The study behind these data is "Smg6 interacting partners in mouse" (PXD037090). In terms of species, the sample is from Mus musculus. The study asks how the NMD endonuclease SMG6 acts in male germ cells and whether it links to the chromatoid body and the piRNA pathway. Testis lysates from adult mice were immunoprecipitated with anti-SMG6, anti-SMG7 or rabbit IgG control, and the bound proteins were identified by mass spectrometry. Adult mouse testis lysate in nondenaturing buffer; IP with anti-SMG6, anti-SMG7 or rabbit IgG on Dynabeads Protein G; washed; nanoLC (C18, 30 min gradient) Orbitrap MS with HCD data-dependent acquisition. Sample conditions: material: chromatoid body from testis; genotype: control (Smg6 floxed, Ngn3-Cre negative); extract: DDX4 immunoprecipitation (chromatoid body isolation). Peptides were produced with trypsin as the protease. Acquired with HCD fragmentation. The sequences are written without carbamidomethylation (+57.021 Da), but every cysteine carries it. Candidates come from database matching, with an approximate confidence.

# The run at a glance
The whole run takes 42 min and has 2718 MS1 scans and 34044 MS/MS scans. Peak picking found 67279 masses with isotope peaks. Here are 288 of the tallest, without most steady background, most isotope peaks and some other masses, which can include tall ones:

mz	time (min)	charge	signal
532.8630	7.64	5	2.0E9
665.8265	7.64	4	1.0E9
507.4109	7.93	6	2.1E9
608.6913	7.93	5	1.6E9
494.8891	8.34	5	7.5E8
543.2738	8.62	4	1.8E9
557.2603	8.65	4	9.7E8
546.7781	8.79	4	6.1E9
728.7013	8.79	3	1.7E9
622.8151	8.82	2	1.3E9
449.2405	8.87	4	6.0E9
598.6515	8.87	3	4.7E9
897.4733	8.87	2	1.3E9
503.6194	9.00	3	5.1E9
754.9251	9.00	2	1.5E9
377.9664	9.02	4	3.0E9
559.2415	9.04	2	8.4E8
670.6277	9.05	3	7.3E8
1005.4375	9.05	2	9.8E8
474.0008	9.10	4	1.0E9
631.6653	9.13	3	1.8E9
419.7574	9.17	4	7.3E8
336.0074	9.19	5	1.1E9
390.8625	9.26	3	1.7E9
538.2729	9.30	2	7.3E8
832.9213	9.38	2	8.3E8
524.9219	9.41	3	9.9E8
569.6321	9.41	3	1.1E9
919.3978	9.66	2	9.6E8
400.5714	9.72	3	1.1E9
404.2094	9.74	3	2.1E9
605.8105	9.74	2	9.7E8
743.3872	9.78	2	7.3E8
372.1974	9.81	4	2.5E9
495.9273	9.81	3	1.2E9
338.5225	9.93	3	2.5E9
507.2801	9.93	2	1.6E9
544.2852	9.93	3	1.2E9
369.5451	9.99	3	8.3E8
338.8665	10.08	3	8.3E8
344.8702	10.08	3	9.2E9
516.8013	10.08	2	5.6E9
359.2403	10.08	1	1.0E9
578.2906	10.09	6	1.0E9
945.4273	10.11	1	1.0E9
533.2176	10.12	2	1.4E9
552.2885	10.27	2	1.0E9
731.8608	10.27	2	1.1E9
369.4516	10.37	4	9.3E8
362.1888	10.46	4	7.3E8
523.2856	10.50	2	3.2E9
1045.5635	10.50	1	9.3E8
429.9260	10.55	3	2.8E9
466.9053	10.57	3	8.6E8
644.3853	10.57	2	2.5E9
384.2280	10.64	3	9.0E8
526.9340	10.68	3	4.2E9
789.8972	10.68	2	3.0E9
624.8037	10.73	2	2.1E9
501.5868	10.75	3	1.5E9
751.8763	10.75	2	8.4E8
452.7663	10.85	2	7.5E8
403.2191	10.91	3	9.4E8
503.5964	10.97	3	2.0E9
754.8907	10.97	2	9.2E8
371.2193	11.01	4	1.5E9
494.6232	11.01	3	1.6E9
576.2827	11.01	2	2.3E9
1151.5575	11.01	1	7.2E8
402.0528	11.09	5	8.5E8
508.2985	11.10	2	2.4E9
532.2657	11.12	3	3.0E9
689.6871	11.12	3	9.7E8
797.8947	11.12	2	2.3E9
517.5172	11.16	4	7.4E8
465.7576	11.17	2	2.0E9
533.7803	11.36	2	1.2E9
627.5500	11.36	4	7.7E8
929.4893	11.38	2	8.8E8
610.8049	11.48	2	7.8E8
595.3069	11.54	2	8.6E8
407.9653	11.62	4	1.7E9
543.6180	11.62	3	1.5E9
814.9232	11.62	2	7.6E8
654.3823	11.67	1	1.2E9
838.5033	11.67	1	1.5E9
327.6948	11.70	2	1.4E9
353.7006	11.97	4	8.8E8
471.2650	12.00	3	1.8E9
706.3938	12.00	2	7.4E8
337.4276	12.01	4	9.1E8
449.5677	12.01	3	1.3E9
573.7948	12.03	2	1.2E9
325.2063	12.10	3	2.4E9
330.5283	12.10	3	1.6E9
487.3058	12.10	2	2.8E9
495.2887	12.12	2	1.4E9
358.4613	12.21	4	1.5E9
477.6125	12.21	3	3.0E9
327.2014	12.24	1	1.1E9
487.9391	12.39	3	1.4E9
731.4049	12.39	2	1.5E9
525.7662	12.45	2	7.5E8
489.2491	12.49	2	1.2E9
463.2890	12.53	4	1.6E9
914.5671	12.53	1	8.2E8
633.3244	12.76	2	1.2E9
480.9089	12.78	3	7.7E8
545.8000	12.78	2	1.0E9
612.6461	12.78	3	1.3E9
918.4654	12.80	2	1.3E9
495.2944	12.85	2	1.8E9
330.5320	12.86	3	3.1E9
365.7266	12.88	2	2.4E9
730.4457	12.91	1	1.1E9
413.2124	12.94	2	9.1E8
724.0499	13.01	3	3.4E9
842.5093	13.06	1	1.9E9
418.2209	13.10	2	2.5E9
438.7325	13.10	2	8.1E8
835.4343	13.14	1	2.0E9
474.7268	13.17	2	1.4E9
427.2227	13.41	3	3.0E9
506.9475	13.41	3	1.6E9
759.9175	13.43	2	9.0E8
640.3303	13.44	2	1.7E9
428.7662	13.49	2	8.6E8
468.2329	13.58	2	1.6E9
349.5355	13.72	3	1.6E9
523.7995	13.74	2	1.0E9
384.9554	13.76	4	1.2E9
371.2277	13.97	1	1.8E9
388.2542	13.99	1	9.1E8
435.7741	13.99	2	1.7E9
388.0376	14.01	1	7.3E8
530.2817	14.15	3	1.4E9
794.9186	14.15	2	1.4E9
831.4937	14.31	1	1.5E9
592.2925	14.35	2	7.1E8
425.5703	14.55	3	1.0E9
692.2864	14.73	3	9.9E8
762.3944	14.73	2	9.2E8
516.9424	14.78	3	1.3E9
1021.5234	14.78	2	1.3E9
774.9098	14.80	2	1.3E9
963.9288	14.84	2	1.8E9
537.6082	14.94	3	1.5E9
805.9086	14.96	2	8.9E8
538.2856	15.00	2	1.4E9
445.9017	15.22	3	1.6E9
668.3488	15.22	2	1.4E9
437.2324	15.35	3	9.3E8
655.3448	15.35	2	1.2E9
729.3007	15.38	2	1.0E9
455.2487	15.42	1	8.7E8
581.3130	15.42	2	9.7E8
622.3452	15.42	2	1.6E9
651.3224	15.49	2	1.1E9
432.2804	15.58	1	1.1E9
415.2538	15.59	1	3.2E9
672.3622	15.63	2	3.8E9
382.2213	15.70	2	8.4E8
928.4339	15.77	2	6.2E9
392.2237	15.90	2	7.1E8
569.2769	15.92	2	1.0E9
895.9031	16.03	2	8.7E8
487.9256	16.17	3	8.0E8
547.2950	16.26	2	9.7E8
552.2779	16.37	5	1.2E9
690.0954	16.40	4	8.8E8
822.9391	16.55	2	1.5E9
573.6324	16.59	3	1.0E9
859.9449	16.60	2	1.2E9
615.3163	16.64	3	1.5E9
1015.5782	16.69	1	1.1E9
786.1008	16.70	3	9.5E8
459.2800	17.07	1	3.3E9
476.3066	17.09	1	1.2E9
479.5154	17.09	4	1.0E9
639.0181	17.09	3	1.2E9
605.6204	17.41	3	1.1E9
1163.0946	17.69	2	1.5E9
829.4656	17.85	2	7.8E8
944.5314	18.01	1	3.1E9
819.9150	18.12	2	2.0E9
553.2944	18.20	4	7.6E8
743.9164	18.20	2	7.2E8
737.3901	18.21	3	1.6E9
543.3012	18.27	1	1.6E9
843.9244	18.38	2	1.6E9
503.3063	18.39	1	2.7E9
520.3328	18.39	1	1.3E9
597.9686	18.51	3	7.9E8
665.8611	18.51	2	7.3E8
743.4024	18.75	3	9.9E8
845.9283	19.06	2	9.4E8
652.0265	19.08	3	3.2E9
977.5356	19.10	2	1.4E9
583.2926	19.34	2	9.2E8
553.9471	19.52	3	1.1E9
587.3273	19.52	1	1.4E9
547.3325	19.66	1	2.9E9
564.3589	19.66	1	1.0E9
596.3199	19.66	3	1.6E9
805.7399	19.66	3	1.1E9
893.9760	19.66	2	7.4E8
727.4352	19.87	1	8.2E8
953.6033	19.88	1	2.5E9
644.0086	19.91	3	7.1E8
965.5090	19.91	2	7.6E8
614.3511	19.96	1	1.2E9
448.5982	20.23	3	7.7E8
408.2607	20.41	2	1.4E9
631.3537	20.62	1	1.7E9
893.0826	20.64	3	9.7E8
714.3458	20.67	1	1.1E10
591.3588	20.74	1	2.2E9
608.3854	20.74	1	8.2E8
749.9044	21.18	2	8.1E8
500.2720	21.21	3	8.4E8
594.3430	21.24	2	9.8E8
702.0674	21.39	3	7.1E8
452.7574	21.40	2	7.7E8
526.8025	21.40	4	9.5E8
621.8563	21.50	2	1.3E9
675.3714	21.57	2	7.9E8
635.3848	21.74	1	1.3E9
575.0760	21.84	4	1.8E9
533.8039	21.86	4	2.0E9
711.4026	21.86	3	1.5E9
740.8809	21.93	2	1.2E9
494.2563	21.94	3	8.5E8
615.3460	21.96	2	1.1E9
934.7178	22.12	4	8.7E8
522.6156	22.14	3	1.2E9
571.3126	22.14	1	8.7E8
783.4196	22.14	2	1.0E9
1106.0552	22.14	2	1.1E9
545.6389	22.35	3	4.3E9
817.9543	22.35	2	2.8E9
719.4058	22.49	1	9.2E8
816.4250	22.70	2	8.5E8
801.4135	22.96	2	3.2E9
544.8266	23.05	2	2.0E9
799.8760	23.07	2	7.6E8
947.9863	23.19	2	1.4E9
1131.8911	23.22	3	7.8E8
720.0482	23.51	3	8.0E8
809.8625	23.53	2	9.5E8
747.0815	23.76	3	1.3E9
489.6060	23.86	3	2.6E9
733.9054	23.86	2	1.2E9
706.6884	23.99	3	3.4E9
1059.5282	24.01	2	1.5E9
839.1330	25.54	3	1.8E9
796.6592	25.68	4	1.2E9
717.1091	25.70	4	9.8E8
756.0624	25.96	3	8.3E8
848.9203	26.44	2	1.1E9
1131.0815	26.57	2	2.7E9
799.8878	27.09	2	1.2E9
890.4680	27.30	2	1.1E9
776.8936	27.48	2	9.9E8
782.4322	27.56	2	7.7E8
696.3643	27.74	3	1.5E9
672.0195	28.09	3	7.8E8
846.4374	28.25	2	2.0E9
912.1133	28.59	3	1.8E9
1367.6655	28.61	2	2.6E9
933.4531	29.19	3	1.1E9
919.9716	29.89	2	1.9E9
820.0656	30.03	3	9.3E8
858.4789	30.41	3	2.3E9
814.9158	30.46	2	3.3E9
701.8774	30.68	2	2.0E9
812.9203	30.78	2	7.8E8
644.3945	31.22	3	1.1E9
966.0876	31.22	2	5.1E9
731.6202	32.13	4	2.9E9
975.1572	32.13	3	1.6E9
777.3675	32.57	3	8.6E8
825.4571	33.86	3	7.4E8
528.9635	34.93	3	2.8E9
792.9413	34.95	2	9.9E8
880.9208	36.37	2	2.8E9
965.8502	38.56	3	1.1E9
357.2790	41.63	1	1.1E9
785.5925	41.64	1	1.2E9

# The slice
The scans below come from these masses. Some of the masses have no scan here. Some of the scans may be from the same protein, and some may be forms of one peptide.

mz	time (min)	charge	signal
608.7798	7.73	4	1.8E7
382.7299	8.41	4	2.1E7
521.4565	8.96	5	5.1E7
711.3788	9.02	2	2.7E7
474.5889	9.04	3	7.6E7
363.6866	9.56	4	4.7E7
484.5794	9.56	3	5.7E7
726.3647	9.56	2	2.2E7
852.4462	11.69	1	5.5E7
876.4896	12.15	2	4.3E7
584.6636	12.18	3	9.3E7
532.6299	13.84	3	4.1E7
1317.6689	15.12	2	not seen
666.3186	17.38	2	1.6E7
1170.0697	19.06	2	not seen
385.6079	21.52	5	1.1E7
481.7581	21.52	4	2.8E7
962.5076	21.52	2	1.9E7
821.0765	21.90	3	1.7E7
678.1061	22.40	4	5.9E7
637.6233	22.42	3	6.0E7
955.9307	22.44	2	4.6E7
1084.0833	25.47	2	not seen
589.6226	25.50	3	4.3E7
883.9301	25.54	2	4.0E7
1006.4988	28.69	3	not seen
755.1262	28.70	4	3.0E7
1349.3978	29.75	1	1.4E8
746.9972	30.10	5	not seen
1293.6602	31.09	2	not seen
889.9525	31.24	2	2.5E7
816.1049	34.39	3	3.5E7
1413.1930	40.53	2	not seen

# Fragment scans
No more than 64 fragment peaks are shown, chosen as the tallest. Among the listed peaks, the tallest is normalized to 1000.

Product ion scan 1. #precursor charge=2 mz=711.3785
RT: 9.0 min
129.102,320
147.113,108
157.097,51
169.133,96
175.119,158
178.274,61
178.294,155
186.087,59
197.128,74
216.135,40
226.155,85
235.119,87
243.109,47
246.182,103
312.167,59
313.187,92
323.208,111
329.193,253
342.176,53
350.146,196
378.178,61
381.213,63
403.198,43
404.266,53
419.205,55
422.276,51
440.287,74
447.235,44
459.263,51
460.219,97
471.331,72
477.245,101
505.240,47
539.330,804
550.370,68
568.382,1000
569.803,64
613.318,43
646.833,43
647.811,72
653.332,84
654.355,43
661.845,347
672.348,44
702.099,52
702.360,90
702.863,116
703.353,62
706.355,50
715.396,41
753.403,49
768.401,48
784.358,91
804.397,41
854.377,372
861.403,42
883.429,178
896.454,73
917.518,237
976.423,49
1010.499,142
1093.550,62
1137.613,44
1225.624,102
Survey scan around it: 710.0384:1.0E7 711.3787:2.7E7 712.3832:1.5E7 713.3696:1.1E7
Peptide matches: {"VPSKNQNDPLPGR": "near certain"}
From: Cold shock domain-containing protein E1 (Csde1, Q91W50)
Marked peaks:
y1: 175.12
y3: 329.19
y5: 539.33
y8: 896.45
y9: 1010.50
y10++: 569.80
y11: 1225.62
y11++: 613.32
y12++: 661.85
b2: 197.13
b6: 654.36
b7: 768.40
b8: 883.43
b10: 1093.55
y3-NH3: 312.17
y12-NH3++: 653.33
a2: 169.13
prec-NH3++: 702.86
internal PSK: 313.19

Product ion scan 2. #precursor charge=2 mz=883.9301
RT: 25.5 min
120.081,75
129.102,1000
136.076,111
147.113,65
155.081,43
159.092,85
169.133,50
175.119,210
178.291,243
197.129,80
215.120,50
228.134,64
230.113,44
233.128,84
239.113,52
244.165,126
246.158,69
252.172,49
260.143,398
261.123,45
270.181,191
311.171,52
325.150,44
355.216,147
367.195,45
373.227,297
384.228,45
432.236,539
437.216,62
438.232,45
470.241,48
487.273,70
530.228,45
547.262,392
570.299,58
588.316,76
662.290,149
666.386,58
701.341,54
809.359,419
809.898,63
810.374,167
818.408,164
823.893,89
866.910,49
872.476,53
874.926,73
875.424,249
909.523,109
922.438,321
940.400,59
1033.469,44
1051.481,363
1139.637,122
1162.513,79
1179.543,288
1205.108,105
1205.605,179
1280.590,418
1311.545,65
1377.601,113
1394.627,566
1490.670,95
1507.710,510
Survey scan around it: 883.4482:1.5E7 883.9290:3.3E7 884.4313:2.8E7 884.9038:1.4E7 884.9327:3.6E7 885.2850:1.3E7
Peptide matches: {"MKLNTQEIFDDWAR": "near certain"}
From: Cytoplasmic dynein 1 heavy chain 1 (Dync1h1, Q9JHU4)
Marked peaks:
y1: 175.12
y2: 246.16
y3: 432.24
y4: 547.26
y5: 662.29
y6: 809.36
y7: 922.44
y8: 1051.48
y9: 1179.54
y10: 1280.59
y11: 1394.63
y12: 1507.71
y13++: 818.41
b2: 260.14
b3: 373.23
b4: 487.27
b5: 588.32
y8-H2O: 1033.47
y9-NH3: 1162.51
y11-NH3: 1377.60
y13-NH3++: 809.90
b3-H2O: 355.22
b4-NH3: 470.24
b5-H2O: 570.30
prec-H2O++: 874.93
prec-NH3++: 875.42
internal LN: 228.13
internal TQ: 230.11
Imm-F: 120.08
Imm-W: 159.09

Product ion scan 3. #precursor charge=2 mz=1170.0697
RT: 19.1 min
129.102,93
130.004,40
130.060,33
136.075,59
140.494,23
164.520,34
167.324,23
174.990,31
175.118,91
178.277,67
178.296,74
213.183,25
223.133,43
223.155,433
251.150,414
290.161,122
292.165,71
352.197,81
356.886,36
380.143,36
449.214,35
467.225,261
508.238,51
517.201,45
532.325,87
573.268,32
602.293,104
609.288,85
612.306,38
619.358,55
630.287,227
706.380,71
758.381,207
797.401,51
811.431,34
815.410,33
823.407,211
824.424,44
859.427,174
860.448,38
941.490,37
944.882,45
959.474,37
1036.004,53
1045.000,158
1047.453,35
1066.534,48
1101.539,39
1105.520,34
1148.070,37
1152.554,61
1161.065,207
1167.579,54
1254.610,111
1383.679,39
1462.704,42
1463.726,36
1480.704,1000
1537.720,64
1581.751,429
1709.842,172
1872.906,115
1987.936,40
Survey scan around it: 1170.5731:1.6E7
Peptide matches: {"HITDYKTPESTCSLSSPFLR": "near certain"}
From: Proteasome assembly chaperone 1 (Psmg1, Q9JK23)
Marked peaks:
y1: 175.12
y4: 532.33
y5: 619.36
y6: 706.38
y9: 1066.53
y10: 1167.58
y11: 1254.61
y13: 1480.70
y14: 1581.75
y15: 1709.84
y16: 1872.91
y17: 1987.94
y18++: 1045.00
y19++: 1101.54
b2: 251.15
b3: 352.20
b4: 467.23
b5: 630.29
b6: 758.38
b7: 859.43
y13-H2O: 1462.70
b4-H2O: 449.21
a2: 223.16
a5: 602.29
prec-H2O++: 1161.07
internal YK: 292.17
internal TDY: 380.14
internal TDYK: 508.24
Imm-Y: 136.08

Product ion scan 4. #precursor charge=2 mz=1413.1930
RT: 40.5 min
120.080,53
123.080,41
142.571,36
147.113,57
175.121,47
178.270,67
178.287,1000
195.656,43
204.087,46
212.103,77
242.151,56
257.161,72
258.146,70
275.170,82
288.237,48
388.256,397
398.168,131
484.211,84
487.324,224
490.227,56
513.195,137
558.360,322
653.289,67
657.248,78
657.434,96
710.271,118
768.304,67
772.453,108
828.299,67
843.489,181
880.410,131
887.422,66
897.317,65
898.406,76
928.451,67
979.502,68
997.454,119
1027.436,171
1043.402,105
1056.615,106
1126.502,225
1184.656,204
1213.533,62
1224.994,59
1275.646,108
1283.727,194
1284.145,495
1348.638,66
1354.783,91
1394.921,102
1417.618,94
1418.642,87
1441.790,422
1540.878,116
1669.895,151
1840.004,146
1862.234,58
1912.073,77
Peptide matches: {"[+42.0106]-SEPGGGEDGSAGLEVSAVQNVADVAVLQK": "near certain"}
From: Cytoplasmic dynein 1 heavy chain 1 (Dync1h1, Q9JHU4)
Marked peaks:
y1: 147.11
y2: 275.17
y3: 388.26
y4: 487.32
y5: 558.36
y6: 657.43
y7: 772.45
y8: 843.49
y10: 1056.62
y11: 1184.66
y12: 1283.73
y13: 1354.78
y14: 1441.79
y15: 1540.88
y16: 1669.90
y18: 1840.00
y27++: 1284.15
b9: 828.30
b12: 1043.40
y2-H2O: 257.16
y2-NH3: 258.15
y27-NH3++: 1275.65
b10-H2O: 897.32
internal PGG: 212.10
internal LQ: 242.15
internal PGGGE: 398.17
internal PGGGED: 513.20

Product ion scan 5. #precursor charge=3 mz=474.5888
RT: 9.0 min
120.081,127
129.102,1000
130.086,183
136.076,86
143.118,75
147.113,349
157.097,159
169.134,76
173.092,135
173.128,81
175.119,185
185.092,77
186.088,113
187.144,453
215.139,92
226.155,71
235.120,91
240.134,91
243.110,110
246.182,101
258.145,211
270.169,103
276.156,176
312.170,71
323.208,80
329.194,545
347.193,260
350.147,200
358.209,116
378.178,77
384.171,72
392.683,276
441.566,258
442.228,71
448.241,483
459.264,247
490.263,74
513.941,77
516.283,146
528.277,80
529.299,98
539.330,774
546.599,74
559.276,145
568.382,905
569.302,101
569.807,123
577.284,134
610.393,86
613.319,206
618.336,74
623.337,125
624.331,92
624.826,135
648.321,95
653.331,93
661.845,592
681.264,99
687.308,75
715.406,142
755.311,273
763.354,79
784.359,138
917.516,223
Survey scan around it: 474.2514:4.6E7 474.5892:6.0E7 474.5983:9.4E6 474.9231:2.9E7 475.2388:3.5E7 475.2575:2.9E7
The same neutral mass as scan 1, in a different charge state and at about the same time. The peaks in common include scan 1's y1, y3, y5, y10++, y11++ and y12++.
Peptide matches: {"VPSKNQNDPLPGR": "very likely"}
From: Cold shock domain-containing protein E1 (Csde1, Q91W50)
Marked peaks:
y1: 175.12
y3: 329.19
y5: 539.33
y5++: 270.17
y10++: 569.81
y11++: 613.32
y12++: 661.85
y12+++: 441.57
y3-NH3: 312.17
y12-NH3++: 653.33
a2: 169.13
Probable second peptide in the scan: TLKGETTTKAVDAETAEK (4+), giving y1 147.11, b2 215.14, y2 276.16, y3 347.19, y4 448.24, b5 529.30, y5 577.28, y6 648.32

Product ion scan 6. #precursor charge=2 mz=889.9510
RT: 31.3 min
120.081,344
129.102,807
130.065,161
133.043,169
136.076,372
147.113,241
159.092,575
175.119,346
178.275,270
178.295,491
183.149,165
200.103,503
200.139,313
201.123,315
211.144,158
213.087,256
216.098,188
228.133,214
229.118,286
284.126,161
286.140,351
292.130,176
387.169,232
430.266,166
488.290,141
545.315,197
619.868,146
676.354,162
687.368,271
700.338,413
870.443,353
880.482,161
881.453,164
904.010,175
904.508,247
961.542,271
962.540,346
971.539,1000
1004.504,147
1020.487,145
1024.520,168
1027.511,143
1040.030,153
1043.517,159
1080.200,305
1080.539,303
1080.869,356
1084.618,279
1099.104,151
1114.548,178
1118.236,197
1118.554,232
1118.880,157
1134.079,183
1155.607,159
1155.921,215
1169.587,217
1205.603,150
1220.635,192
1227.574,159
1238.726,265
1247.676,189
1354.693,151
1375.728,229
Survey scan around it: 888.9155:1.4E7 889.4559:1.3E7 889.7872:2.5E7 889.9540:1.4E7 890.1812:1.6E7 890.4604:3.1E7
Peptide matches: {"VAGTPELSVEWYKDGK": "toss-up"}
From: Titin (Ttn, A2ASS6), if the peptide is right
Marked peaks:
y1: 147.11
y8: 1024.52
b3: 228.13
b11: 1169.59
y1-H2O: 129.10
a3: 200.14
prec-NH3++: 881.45
Imm-Y: 136.08
Imm-W: 159.09
Probable second peptide in the scan: EFQQYLPVVMGPLMK (2+), giving y4 488.29, y5 545.32, y6 676.35, y9 971.54

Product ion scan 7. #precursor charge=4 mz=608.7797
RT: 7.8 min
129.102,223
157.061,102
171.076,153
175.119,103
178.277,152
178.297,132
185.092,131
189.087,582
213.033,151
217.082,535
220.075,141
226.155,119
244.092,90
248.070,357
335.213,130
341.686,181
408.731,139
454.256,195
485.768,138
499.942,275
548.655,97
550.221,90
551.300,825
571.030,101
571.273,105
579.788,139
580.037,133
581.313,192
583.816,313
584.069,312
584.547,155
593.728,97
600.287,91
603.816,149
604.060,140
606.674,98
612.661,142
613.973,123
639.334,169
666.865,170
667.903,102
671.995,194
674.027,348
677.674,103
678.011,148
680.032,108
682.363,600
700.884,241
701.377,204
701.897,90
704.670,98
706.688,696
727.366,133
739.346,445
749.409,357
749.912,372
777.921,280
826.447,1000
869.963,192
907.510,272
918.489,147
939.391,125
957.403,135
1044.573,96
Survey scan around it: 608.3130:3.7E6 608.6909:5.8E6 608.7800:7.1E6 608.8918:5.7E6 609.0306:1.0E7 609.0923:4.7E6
Peptide matches: not identified

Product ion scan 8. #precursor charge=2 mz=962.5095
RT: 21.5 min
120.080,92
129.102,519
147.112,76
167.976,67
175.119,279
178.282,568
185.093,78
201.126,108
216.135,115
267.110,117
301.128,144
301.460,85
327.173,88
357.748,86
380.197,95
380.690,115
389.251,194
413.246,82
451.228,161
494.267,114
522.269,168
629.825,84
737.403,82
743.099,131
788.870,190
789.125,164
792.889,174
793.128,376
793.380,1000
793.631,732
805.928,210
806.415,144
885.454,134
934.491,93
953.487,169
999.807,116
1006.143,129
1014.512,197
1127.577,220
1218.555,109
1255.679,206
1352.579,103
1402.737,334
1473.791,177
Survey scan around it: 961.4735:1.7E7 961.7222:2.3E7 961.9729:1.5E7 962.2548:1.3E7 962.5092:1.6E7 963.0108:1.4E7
Peptide matches: {"ALEHAFKLEHIMDLTR": "near certain"}
From: Cytoplasmic dynein 1 heavy chain 1 (Dync1h1, Q9JHU4)
Marked peaks:
y1: 175.12
y3: 389.25
y7: 885.45
y8: 1014.51
y9: 1127.58
y10: 1255.68
y11: 1402.74
y12: 1473.79
y12++: 737.40
y13++: 805.93
b4: 451.23
b5: 522.27
prec-H2O++: 953.49
Imm-F: 120.08

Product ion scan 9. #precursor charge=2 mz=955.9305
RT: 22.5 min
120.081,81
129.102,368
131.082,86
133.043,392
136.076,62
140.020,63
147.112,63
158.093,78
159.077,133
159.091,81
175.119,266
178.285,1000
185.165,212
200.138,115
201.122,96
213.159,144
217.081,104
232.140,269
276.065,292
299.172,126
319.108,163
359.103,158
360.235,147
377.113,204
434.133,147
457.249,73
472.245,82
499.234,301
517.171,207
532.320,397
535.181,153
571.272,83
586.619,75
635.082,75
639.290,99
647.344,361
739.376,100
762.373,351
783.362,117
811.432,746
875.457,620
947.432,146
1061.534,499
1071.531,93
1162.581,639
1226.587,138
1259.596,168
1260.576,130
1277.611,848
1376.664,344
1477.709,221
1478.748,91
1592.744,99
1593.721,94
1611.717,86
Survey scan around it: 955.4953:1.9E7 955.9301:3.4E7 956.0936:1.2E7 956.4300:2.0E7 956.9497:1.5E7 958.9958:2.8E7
Peptide matches: {"SACDTVDTWLDDTAKGR": "near certain"}
From: Cytoplasmic dynein 1 heavy chain 1 (Dync1h1, Q9JHU4)
Marked peaks:
y1: 175.12
y2: 232.14
y3: 360.24
y5: 532.32
y6: 647.34
y7: 762.37
y8: 875.46
y9: 1061.53
y10: 1162.58
y11: 1277.61
y14: 1592.74
b2: 159.08
b3: 319.11
b4: 434.13
b5: 535.18
y1-NH3: 158.09
y11-H2O: 1259.60
y11-NH3: 1260.58
b5-H2O: 517.17
a2: 131.08
internal AK: 200.14
internal TV: 201.12
internal DT: 217.08
internal CD: 276.07
internal CDT-H2O: 359.10
internal CDT: 377.11
Imm-C(cam): 133.04
Imm-W: 159.09

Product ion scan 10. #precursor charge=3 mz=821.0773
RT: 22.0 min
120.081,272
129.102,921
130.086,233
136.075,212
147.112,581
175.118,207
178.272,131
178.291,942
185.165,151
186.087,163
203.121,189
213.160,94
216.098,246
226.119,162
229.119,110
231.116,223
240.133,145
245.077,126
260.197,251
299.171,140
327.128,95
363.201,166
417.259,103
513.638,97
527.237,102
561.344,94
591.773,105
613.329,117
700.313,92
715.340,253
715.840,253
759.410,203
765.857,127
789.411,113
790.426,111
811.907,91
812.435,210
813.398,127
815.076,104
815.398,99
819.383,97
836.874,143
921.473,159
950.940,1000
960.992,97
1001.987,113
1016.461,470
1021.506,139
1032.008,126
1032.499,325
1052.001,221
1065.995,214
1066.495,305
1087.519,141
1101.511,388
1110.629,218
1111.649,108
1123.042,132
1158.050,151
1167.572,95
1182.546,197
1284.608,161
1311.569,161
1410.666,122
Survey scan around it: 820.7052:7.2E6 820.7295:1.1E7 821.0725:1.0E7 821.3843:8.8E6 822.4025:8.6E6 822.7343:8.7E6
Peptide matches: {"LVEDEERRWTDENIDMVALK": "very likely"}
From: Cytoplasmic dynein 1 heavy chain 1 (Dync1h1, Q9JHU4)
Marked peaks:
y1: 147.11
y2: 260.20
y5: 561.34
b2: 213.16
b11++: 715.34
b13++: 836.87
b15++: 950.94
b16++: 1016.46
b17++: 1066.00
b18++: 1101.51
b19++: 1158.05
y1-H2O: 129.10
y1-NH3: 130.09
y17-NH3++: 1052.00
a2: 185.17
prec-H2O+++: 815.08
prec-NH3+++: 815.40
b11++ isotope: 715.84
b17++ isotope: 1066.50

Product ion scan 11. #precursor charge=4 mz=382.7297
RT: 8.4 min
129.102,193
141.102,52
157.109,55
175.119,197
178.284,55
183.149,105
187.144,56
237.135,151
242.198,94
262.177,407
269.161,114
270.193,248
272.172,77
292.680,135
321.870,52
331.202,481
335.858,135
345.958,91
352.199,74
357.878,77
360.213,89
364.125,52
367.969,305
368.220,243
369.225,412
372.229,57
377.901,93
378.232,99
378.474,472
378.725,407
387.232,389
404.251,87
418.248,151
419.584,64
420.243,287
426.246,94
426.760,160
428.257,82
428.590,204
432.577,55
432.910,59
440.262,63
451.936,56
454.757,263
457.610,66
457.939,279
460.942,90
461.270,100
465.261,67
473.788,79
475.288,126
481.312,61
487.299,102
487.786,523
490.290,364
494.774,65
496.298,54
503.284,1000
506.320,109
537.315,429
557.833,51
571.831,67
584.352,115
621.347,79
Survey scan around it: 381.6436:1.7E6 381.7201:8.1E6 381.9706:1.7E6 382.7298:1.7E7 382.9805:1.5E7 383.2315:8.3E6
Peptide matches: {"RIPRPGSARPAPPR": "near certain"}
From: TRAF3-interacting protein 1 (Traf3ip1, Q149C2)
Marked peaks:
y1: 175.12
y2: 272.17
y3: 369.23
y4: 440.26
y5: 537.32
y5++: 269.16
y8++: 426.25
y9++: 454.76
y10++: 503.28
y10+++: 335.86
y12+++: 420.24
y13+++: 457.94
b2: 270.19
b4++: 262.18
b8++: 418.25
b9++: 496.30
b9+++: 331.20
b11+++: 387.23
b12+++: 419.58
b13+++: 451.94
y1-H2O: 157.11
y3-NH3: 352.20
y10-NH3++: 494.77
y12-NH3++: 621.35
b4-NH3: 506.32
b9-H2O++: 487.30
b9-NH3++: 487.79
b11-NH3++: 571.83
a2: 242.20
prec-H2O++++: 378.23
prec-NH3++++: 378.47
prec-NH3++++ isotope: 378.73

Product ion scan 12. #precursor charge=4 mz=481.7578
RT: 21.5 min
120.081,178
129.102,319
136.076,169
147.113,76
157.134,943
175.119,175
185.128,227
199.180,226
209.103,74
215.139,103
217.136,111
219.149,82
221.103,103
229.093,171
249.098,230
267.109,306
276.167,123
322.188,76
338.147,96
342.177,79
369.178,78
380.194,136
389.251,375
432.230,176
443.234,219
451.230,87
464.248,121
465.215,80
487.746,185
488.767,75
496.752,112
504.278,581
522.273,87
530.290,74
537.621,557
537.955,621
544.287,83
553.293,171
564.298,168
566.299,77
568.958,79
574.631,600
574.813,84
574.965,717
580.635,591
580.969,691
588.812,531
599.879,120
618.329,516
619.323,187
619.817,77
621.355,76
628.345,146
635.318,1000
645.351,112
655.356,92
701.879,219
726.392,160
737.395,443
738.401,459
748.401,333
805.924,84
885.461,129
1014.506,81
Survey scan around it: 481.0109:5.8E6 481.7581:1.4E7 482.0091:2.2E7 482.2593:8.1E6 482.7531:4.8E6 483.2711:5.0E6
Same neutral mass as scan 8, at another charge and at about the same time. Shared peaks include scan 8's b4, b5, y1, y3, y7, y8, y12++ and y13++.
Peptide matches: {"ALEHAFKLEHIMDLTR": "near certain"}
From: Cytoplasmic dynein 1 heavy chain 1 (Dync1h1, Q9JHU4)
Marked peaks:
y1: 175.12
y2: 276.17
y3: 389.25
y4: 504.28
y5: 635.32
y6: 748.40
y7: 885.46
y7++: 443.23
y8: 1014.51
y9++: 564.30
y10++: 628.35
y11++: 701.88
y12++: 737.40
y13++: 805.92
y13+++: 537.62
y14+++: 580.64
y15+++: 618.33
b2: 185.13
b4: 451.23
b5: 522.27
b10++: 588.81
b11++: 645.35
a2: 157.13
internal HA: 209.10
internal LT: 215.14
internal EH-H2O: 249.10
internal EH: 267.11
internal EHA: 338.15
internal LEH: 380.19
Imm-F: 120.08
y13+++ isotope: 537.96
y14+++ isotope: 580.97

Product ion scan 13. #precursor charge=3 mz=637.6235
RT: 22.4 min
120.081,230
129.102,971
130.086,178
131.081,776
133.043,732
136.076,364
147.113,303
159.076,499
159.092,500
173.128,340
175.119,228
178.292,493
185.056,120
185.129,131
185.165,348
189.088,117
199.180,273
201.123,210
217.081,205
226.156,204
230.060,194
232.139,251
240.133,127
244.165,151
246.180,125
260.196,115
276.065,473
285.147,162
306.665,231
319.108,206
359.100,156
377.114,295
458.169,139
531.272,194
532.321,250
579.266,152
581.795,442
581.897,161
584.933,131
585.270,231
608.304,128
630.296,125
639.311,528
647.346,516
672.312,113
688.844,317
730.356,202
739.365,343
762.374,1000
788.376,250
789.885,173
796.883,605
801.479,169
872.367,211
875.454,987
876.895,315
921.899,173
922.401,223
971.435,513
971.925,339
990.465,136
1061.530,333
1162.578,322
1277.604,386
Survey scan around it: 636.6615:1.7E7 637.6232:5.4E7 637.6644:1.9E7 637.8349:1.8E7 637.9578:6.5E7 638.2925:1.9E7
Same neutral mass as scan 9, at another charge and at about the same time. The peaks in common include that scan's y2, y5, y6, y7, y8, y9, y10 and y11.
Peptide matches: {"SACDTVDTWLDDTAKGR": "near certain"}
From: Cytoplasmic dynein 1 heavy chain 1 (Dync1h1, Q9JHU4)
Marked peaks:
y1: 175.12
y2: 232.14
y5: 532.32
y6: 647.35
y7: 762.37
y8: 875.45
y9: 1061.53
y9++: 531.27
y10: 1162.58
y10++: 581.80
y11: 1277.60
y11++: 639.31
y12++: 688.84
y13++: 739.37
y14++: 796.88
y15++: 876.90
y15+++: 584.93
b2: 159.08
b3: 319.11
y11-H2O++: 630.30
y13-H2O++: 730.36
y14-NH3++: 788.38
a2: 131.08
internal TV-CO: 173.13
internal DT-CO: 189.09
internal TV: 201.12
internal DT: 217.08
internal CD: 276.07
internal CDT-H2O: 359.10
internal CDT: 377.11
Imm-C(cam): 133.04
Imm-W: 159.09
y15+++ isotope: 585.27

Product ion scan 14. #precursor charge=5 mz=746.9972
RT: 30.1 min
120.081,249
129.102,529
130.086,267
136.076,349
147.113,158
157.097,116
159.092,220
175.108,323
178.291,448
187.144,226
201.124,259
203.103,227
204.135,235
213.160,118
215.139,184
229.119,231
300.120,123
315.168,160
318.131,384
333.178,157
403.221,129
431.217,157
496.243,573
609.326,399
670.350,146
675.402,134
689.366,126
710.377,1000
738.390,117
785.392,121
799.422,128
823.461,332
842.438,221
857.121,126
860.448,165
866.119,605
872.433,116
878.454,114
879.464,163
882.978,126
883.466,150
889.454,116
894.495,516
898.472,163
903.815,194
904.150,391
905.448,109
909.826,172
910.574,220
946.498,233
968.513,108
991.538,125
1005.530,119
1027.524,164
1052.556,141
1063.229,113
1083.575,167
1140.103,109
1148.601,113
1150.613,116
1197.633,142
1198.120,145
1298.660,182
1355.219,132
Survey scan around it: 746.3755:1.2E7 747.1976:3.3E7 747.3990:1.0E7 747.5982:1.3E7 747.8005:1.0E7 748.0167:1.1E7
Peptide matches: {"TTDLLTDWEKTKPVTGNLRPEEALQALTIYEGK": "near certain"}
From: Cytoplasmic dynein 1 heavy chain 1 (Dync1h1, Q9JHU4)
Marked peaks:
y1: 147.11
y2: 204.14
y3: 333.18
y4: 496.24
y5: 609.33
y6: 710.38
y7: 823.46
y8: 894.50
y28+++: 1063.23
b2: 203.10
b3: 318.13
b4: 431.22
b21+++: 799.42
b22+++: 842.44
b23++: 1298.66
b23+++: 866.12
b24++: 1355.22
b24+++: 903.82
b25+++: 946.50
y1-H2O: 129.10
y1-NH3: 130.09
y3-H2O: 315.17
y7-H2O++: 403.22
y9-NH3: 1005.53
b3-H2O: 300.12
a2: 175.11
internal LT-CO: 187.14
internal VT: 201.12
internal LT: 215.14
internal DL: 229.12
Imm-Y: 136.08
Imm-W: 159.09
b24+++ isotope: 904.15

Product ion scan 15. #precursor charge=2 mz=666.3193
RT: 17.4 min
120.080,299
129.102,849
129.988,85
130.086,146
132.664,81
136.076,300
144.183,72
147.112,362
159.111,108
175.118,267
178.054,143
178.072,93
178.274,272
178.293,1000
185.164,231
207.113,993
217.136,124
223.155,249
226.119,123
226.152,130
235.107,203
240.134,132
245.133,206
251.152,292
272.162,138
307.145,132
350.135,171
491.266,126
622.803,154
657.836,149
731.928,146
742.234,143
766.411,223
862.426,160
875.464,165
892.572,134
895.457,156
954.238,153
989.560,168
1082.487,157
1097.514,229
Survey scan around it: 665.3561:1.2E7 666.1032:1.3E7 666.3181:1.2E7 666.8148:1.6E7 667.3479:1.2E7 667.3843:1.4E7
Peptide matches: {"SFDSEFKLACK": "near certain"}
From: Cytoplasmic dynein 1 heavy chain 1 (Dync1h1, Q9JHU4)
Marked peaks:
y1: 147.11
y2: 307.15
y4: 491.27
y7: 895.46
y9: 1097.51
y10++: 622.80
b2: 235.11
b3: 350.14
y1-H2O: 129.10
y1-NH3: 130.09
a2: 207.11
Imm-F: 120.08

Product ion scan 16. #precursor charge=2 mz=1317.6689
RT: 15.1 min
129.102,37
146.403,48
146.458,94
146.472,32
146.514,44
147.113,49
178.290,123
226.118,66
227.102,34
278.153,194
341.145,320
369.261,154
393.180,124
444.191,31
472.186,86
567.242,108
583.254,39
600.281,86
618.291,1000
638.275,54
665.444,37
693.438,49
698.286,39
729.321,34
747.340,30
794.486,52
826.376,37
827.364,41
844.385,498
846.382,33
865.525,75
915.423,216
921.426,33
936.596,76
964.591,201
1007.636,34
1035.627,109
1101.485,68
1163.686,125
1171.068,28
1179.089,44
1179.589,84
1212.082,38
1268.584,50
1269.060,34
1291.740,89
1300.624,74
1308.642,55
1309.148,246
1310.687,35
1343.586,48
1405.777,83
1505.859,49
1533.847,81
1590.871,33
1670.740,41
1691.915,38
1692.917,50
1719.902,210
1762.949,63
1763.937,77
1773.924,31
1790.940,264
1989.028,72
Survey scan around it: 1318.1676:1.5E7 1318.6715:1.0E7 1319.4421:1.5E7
Peptide matches: {"VLRPQVTAVAQQNQGEAPEPQDMK": "near certain"}
From: Cytoplasmic dynein 1 heavy chain 1 (Dync1h1, Q9JHU4)
Marked peaks:
y1: 147.11
y2: 278.15
y3: 393.18
y5: 618.29
y6: 747.34
y7: 844.39
y8: 915.42
y10: 1101.49
y12: 1343.59
y15: 1670.74
b3: 369.26
b6: 693.44
b7: 794.49
b8: 865.53
b9: 964.59
b10: 1035.63
b11: 1163.69
b12: 1291.74
b13: 1405.78
b14: 1533.85
b15: 1590.87
b16: 1719.90
b17: 1790.94
b22++: 1179.09
y1-H2O: 129.10
y5-H2O: 600.28
y6-H2O: 729.32
y7-H2O: 826.38
y7-NH3: 827.36
b17-NH3: 1773.92
a6: 665.44
a9: 936.60
a10: 1007.64
a14: 1505.86
a16: 1691.92
a17: 1762.95
prec-NH3++: 1309.15
internal PQ: 226.12
internal PE: 227.10
internal PQD: 341.15
internal PQDM: 472.19
internal PEPQD: 567.24
b22++ isotope: 1179.59
a16 isotope: 1692.92

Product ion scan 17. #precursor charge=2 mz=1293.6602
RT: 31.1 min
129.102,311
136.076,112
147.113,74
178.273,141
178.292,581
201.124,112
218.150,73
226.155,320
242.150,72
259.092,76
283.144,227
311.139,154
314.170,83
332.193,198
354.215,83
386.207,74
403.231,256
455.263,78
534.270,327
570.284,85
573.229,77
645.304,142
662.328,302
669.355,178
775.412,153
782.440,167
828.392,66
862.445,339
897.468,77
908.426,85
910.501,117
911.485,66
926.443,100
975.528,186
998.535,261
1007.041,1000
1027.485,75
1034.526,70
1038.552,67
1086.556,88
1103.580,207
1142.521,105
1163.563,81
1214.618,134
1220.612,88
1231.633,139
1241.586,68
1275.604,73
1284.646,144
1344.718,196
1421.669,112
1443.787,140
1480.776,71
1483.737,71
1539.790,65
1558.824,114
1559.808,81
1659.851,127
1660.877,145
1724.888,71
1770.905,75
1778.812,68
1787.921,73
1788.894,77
Peptide matches: {"FYFDPKQTDVLQQLSIQMANAK selected as M+1": "near certain"}
From: Cytoplasmic dynein 1 heavy chain 1 (Dync1h1, Q9JHU4)
Marked peaks:
y1: 147.11
y2: 218.15
y3: 332.19
y4: 403.23
y5: 534.27
y6: 662.33
y7: 775.41
y8: 862.45
y9: 975.53
y10: 1103.58
y11: 1231.63
y12: 1344.72
y13: 1443.79
y14: 1558.82
y15: 1659.85
y16: 1787.92
y18++: 1007.04
b2: 311.14
b4: 573.23
b7: 926.44
b8: 1027.49
b9: 1142.52
b10: 1241.59
y1-H2O: 129.10
y2-NH3: 201.12
y4-NH3: 386.21
y6-NH3: 645.30
y10-NH3: 1086.56
y11-NH3: 1214.62
y16-NH3: 1770.91
y18-NH3++: 998.54
b7-H2O: 908.43
a2: 283.14
prec-NH3++: 1284.65
internal PK: 226.16
internal LQ: 242.15
internal PKQ: 354.22
internal PKQT: 455.26
internal PKQTD: 570.28
internal PKQTDV: 669.36
Imm-Y: 136.08

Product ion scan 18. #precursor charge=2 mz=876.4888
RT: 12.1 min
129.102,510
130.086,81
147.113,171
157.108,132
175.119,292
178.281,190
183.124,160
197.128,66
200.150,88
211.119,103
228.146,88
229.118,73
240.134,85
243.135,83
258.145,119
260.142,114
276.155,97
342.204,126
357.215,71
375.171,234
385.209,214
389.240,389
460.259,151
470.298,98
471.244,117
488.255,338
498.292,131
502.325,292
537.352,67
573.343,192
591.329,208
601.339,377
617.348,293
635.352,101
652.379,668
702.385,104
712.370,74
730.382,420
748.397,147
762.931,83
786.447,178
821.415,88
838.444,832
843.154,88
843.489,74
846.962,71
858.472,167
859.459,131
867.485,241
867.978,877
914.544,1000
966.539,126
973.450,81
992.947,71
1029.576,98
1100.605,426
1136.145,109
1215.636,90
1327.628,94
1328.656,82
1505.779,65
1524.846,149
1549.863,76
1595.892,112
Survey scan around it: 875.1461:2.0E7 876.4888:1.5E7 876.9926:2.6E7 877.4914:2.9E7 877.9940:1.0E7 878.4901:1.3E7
Peptide matches: {"RAPVIDADKPVSSQLR": "near certain"}
From: Cytoplasmic dynein 1 heavy chain 1 (Dync1h1, Q9JHU4)
Marked peaks:
y1: 175.12
y7: 786.45
y8: 914.54
y9: 1029.58
y10: 1100.61
y11: 1215.64
y14: 1524.85
y14++: 762.93
y15: 1595.89
b2: 228.15
b5: 537.35
b6: 652.38
b8: 838.44
b9: 966.54
y1-H2O: 157.11
b2-NH3: 211.12
b6-NH3: 635.35
b8-NH3: 821.42
a2: 200.15
prec-H2O++: 867.49
prec-NH3++: 867.98
internal PV: 197.13
internal ID: 229.12

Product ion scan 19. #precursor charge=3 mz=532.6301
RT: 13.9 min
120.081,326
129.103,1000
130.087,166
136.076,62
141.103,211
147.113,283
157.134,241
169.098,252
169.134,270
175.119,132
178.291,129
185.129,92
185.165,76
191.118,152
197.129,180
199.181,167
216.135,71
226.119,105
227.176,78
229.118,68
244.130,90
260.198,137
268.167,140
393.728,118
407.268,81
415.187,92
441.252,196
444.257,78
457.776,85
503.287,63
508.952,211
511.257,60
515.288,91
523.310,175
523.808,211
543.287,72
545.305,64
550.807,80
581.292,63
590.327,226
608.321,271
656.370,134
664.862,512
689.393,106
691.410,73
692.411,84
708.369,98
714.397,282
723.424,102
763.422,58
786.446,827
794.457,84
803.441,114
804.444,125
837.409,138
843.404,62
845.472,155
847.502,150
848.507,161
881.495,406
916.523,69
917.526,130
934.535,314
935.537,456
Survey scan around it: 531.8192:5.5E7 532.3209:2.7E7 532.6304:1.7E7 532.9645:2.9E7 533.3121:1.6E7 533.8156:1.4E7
Peptide matches: {"APVIDADKPVSSQLR": "near certain"}
From: Cytoplasmic dynein 1 heavy chain 1 (Dync1h1, Q9JHU4)
Marked peaks:
y1: 175.12
y5: 590.33
y6: 689.39
y7: 786.45
y7++: 393.73
y8++: 457.78
y9++: 515.29
y10++: 550.81
y11++: 608.32
y12++: 664.86
y13++: 714.40
y14+++: 508.95
b2: 169.10
b3: 268.17
a2: 141.10

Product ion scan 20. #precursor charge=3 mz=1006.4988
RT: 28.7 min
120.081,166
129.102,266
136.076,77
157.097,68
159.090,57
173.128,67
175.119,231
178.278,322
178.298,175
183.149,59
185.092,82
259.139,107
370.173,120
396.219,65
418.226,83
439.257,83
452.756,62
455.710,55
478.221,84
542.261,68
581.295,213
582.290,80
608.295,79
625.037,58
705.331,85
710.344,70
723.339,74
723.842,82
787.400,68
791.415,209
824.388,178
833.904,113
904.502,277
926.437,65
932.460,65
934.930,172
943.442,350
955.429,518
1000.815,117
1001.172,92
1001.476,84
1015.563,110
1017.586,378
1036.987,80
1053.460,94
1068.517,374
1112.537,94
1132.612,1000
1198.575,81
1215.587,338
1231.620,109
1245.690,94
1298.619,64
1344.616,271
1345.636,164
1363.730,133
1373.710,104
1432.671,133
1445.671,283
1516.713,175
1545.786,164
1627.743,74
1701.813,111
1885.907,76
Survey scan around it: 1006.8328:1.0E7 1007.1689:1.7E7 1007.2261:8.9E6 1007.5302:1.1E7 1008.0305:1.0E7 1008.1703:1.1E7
Peptide matches: {"FNRYPLIIDPSGQATEFIMNEYKDR": "near certain"}
From: Cytoplasmic dynein 1 heavy chain 1 (Dync1h1, Q9JHU4)
Marked peaks:
y1: 175.12
y4: 581.30
y5: 710.34
y6: 824.39
y7: 955.43
y7++: 478.22
y8: 1068.52
y9: 1215.59
y9++: 608.30
y10: 1344.62
y11: 1445.67
y11++: 723.34
y12: 1516.71
y14: 1701.81
y16: 1885.91
y16++: 943.44
b3: 418.23
b6: 791.42
b6++: 396.22
b7: 904.50
b7++: 452.76
b8: 1017.59
b9: 1132.61
b12: 1373.71
y9-NH3: 1198.58
y13-NH3: 1627.74
y16-NH3++: 934.93
prec-NH3+++: 1000.82
internal PS-CO: 157.10
internal PS: 185.09
internal PSGQ: 370.17
internal IIDP: 439.26
Imm-F: 120.08
Imm-Y: 136.08
y11++ isotope: 723.84

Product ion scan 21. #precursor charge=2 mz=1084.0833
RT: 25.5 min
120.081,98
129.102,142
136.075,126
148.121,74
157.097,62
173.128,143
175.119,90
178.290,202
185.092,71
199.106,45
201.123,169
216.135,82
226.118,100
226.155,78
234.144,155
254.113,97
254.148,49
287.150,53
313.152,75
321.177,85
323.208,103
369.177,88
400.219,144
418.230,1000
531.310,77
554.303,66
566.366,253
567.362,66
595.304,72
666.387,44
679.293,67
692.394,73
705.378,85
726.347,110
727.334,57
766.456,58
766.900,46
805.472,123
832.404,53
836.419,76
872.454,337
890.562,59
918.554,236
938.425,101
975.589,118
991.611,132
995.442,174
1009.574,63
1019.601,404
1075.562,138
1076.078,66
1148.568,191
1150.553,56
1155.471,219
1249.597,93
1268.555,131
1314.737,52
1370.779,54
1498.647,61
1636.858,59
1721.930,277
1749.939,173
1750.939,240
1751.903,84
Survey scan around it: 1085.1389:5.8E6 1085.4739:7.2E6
Peptide matches: {"FRQFILLTPQSMSSLPSSK": "near certain"}
From: Structural maintenance of chromosomes protein 6 (Smc6, Q924W5)
Marked peaks:
y2: 234.14
y3: 321.18
y4: 418.23
y5: 531.31
y7: 705.38
y8: 836.42
y11: 1148.57
y12: 1249.60
b5: 692.39
b6: 805.47
b7: 918.55
b8: 1019.60
b11++: 666.39
b14: 1636.86
b15: 1749.94
y1-H2O: 129.10
y2-H2O: 216.14
y4-H2O: 400.22
b2-NH3: 287.15
b11-NH3: 1314.74
b13-NH3++: 766.90
a7: 890.56
a8: 991.61
a15: 1721.93
prec-NH3++: 1075.56
internal PS-CO: 157.10
internal SL-CO: 173.13
internal PS: 185.09
internal TP: 199.11
internal SL: 201.12
internal PQ: 226.12
internal PQS: 313.15
Imm-F: 120.08
b15 isotope: 1750.94

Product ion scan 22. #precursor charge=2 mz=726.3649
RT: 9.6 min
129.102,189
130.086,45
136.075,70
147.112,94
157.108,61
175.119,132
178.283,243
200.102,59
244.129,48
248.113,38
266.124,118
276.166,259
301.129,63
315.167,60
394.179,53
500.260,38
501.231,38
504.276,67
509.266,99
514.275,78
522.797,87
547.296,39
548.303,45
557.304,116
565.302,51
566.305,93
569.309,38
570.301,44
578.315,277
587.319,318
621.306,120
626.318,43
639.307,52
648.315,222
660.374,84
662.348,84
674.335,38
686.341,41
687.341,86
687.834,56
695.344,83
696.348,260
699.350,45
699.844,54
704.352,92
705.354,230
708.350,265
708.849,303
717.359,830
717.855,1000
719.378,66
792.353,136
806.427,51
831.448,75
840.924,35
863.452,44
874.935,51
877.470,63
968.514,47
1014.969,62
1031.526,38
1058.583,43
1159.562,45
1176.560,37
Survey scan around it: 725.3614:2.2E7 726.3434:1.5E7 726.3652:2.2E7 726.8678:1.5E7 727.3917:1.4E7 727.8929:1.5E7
Peptide matches: {"YDERIDRVETR": "near certain"}
From: Cytoplasmic dynein 1 heavy chain 1 (Dync1h1, Q9JHU4)
Marked peaks:
y1: 175.12
y2: 276.17
y4: 504.28
y5: 660.37
y8++: 522.80
y9++: 587.32
b6: 792.35
b9: 1176.56
b10++: 639.31
y1-H2O: 157.11
y9-H2O++: 578.32
prec-H2O++: 717.36
prec-NH3++: 717.86
Imm-Y: 136.08
Probable second peptide in the scan: GAHQNIIPSSTGAAK (2+), giving y1 147.11, b3 266.12, b4 394.18, b6 621.31, b8 831.45, y11 1058.58

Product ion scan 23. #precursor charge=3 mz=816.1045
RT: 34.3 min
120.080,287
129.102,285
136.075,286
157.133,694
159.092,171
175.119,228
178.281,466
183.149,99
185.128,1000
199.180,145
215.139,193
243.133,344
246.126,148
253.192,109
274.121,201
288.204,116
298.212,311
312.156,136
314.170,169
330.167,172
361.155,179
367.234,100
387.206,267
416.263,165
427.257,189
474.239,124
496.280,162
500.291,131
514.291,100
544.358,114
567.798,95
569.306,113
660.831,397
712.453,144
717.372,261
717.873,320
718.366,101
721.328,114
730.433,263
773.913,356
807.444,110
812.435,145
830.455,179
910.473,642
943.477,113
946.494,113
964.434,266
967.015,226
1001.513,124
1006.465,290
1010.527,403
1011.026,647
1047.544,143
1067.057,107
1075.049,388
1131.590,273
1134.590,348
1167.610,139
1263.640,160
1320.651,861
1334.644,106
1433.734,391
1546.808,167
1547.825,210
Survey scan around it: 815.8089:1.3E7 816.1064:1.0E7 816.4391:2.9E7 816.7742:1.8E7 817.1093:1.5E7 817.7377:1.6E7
Peptide matches: {"LALESICLLLGESTTDWKQIR": "near certain"}
From: Cytoplasmic dynein 1 heavy chain 1 (Dync1h1, Q9JHU4)
Marked peaks:
y1: 175.12
y2: 288.20
y3: 416.26
y4: 544.36
y5: 730.43
y8: 1047.54
y9: 1134.59
y9++: 567.80
y10: 1263.64
y11: 1320.65
y11++: 660.83
y12: 1433.73
y12++: 717.37
y13: 1546.81
y13++: 773.91
y14++: 830.46
y15++: 910.47
y16++: 967.02
y17++: 1010.53
y18++: 1075.05
y19++: 1131.59
b2: 185.13
b3: 298.21
b4: 427.26
b5: 514.29
y17-H2O++: 1001.51
b5-H2O: 496.28
a2: 157.13
internal LE-CO: 215.14
internal LE: 243.13
internal IC-CO: 246.13
internal IC: 274.12
internal LES-H2O: 312.16
internal ALE: 314.17
internal LES: 330.17
internal SIC: 361.16
internal ICL: 387.21
internal SICL: 474.24
internal ICLL: 500.29
Imm-W: 159.09
y12++ isotope: 717.87
y17++ isotope: 1011.03
y13 isotope: 1547.83

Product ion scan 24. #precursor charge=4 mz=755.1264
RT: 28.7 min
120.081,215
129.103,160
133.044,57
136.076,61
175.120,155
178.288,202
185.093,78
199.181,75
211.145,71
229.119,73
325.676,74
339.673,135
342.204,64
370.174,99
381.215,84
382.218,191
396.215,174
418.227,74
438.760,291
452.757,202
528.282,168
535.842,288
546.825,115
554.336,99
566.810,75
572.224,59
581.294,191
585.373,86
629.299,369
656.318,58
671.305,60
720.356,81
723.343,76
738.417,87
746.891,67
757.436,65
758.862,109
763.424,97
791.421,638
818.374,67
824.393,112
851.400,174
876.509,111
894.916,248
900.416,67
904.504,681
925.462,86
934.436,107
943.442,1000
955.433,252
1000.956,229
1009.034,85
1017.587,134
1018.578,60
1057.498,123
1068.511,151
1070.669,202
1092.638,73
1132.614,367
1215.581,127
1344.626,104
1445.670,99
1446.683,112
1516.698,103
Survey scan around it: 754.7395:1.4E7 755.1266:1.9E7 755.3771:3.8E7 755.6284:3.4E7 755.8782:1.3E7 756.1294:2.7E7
The same neutral mass as scan 20, in a different charge state and at about the same time. The peaks in common include that scan's y7, y8, y9, y10, y11, y11++, y12 and y16++.
Peptide matches: {"FNRYPLIIDPSGQATEFIMNEYKDR": "near certain"}
From: Cytoplasmic dynein 1 heavy chain 1 (Dync1h1, Q9JHU4)
Marked peaks:
y1: 175.12
y6: 824.39
y7: 955.43
y8: 1068.51
y9: 1215.58
y10: 1344.63
y11: 1445.67
y11++: 723.34
y12: 1516.70
y12++: 758.86
y14++: 851.40
y15++: 894.92
y16++: 943.44
y16+++: 629.30
y17++: 1000.96
y18++: 1057.50
b3: 418.23
b4: 581.29
b5++: 339.67
b6: 791.42
b6++: 396.22
b7: 904.50
b7++: 452.76
b8: 1017.59
b9: 1132.61
b9++: 566.81
y16-H2O++: 934.44
a6: 763.42
a7: 876.51
internal PS: 185.09
internal PL: 211.15
internal ID: 229.12
internal IID: 342.20
internal PSGQ: 370.17
Imm-F: 120.08
Imm-Y: 136.08
y11 isotope: 1446.68

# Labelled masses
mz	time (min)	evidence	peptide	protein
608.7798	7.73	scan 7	unassigned	-
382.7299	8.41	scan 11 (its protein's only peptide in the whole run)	RIPRPGSARPAPPR	Traf3ip1 (rests on one peptide)
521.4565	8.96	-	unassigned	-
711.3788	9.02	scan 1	VPSKNQNDPLPGR	Csde1
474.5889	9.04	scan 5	VPSKNQNDPLPGR	Csde1
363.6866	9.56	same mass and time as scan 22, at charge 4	YDERIDRVETR	Dync1h1
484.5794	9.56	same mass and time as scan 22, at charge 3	YDERIDRVETR	Dync1h1
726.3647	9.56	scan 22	YDERIDRVETR	Dync1h1
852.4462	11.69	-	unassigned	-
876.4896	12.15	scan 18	RAPVIDADKPVSSQLR	Dync1h1
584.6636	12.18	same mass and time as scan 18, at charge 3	RAPVIDADKPVSSQLR	Dync1h1
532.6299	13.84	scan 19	APVIDADKPVSSQLR	Dync1h1
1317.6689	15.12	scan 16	VLRPQVTAVAQQNQGEAPEPQDMK	Dync1h1
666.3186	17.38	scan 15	SFDSEFKLACK	Dync1h1
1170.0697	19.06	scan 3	HITDYKTPESTCSLSSPFLR	Psmg1
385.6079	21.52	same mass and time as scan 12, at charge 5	ALEHAFKLEHIMDLTR	Dync1h1
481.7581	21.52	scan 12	ALEHAFKLEHIMDLTR	Dync1h1
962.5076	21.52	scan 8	ALEHAFKLEHIMDLTR	Dync1h1
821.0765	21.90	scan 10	LVEDEERRWTDENIDMVALK	Dync1h1
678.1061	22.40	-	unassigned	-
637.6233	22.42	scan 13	SACDTVDTWLDDTAKGR	Dync1h1
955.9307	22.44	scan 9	SACDTVDTWLDDTAKGR	Dync1h1
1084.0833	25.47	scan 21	FRQFILLTPQSMSSLPSSK	Smc6
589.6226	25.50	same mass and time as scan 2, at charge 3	MKLNTQEIFDDWAR	Dync1h1
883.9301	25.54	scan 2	MKLNTQEIFDDWAR	Dync1h1
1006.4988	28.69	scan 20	FNRYPLIIDPSGQATEFIMNEYKDR	Dync1h1
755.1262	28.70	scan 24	FNRYPLIIDPSGQATEFIMNEYKDR	Dync1h1
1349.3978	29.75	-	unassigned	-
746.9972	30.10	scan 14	TTDLLTDWEKTKPVTGNLRPEEALQALTIYEGK	Dync1h1
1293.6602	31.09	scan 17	FYFDPKQTDVLQQLSIQMANAK selected as M+1	Dync1h1
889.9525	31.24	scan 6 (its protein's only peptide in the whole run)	VAGTPELSVEWYKDGK (uncertain)	Ttn, if the peptide is right (rests on one peptide)
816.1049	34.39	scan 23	LALESICLLLGESTTDWKQIR	Dync1h1
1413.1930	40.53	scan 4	[+42.0106]-SEPGGGEDGSAGLEVSAVQNVADVAVLQK	Dync1h1

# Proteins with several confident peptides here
- Scans 2, 4, 8, 9, 10, 12, 13, 14, 15, 16, 17, 18, 19, 20, 22, 23 and 24: 14 peptides of Cytoplasmic dynein 1 heavy chain 1 (Dync1h1, Q9JHU4). These scans cover residues 2-30, 119-134, 481-504, 551-561, 689-702, 1252-1284, 1842-1863, 2434-2449, 2835-2854, 3317-3337, 3581-3605, 4212-4228 and 4275-4285 of its 4644 residues.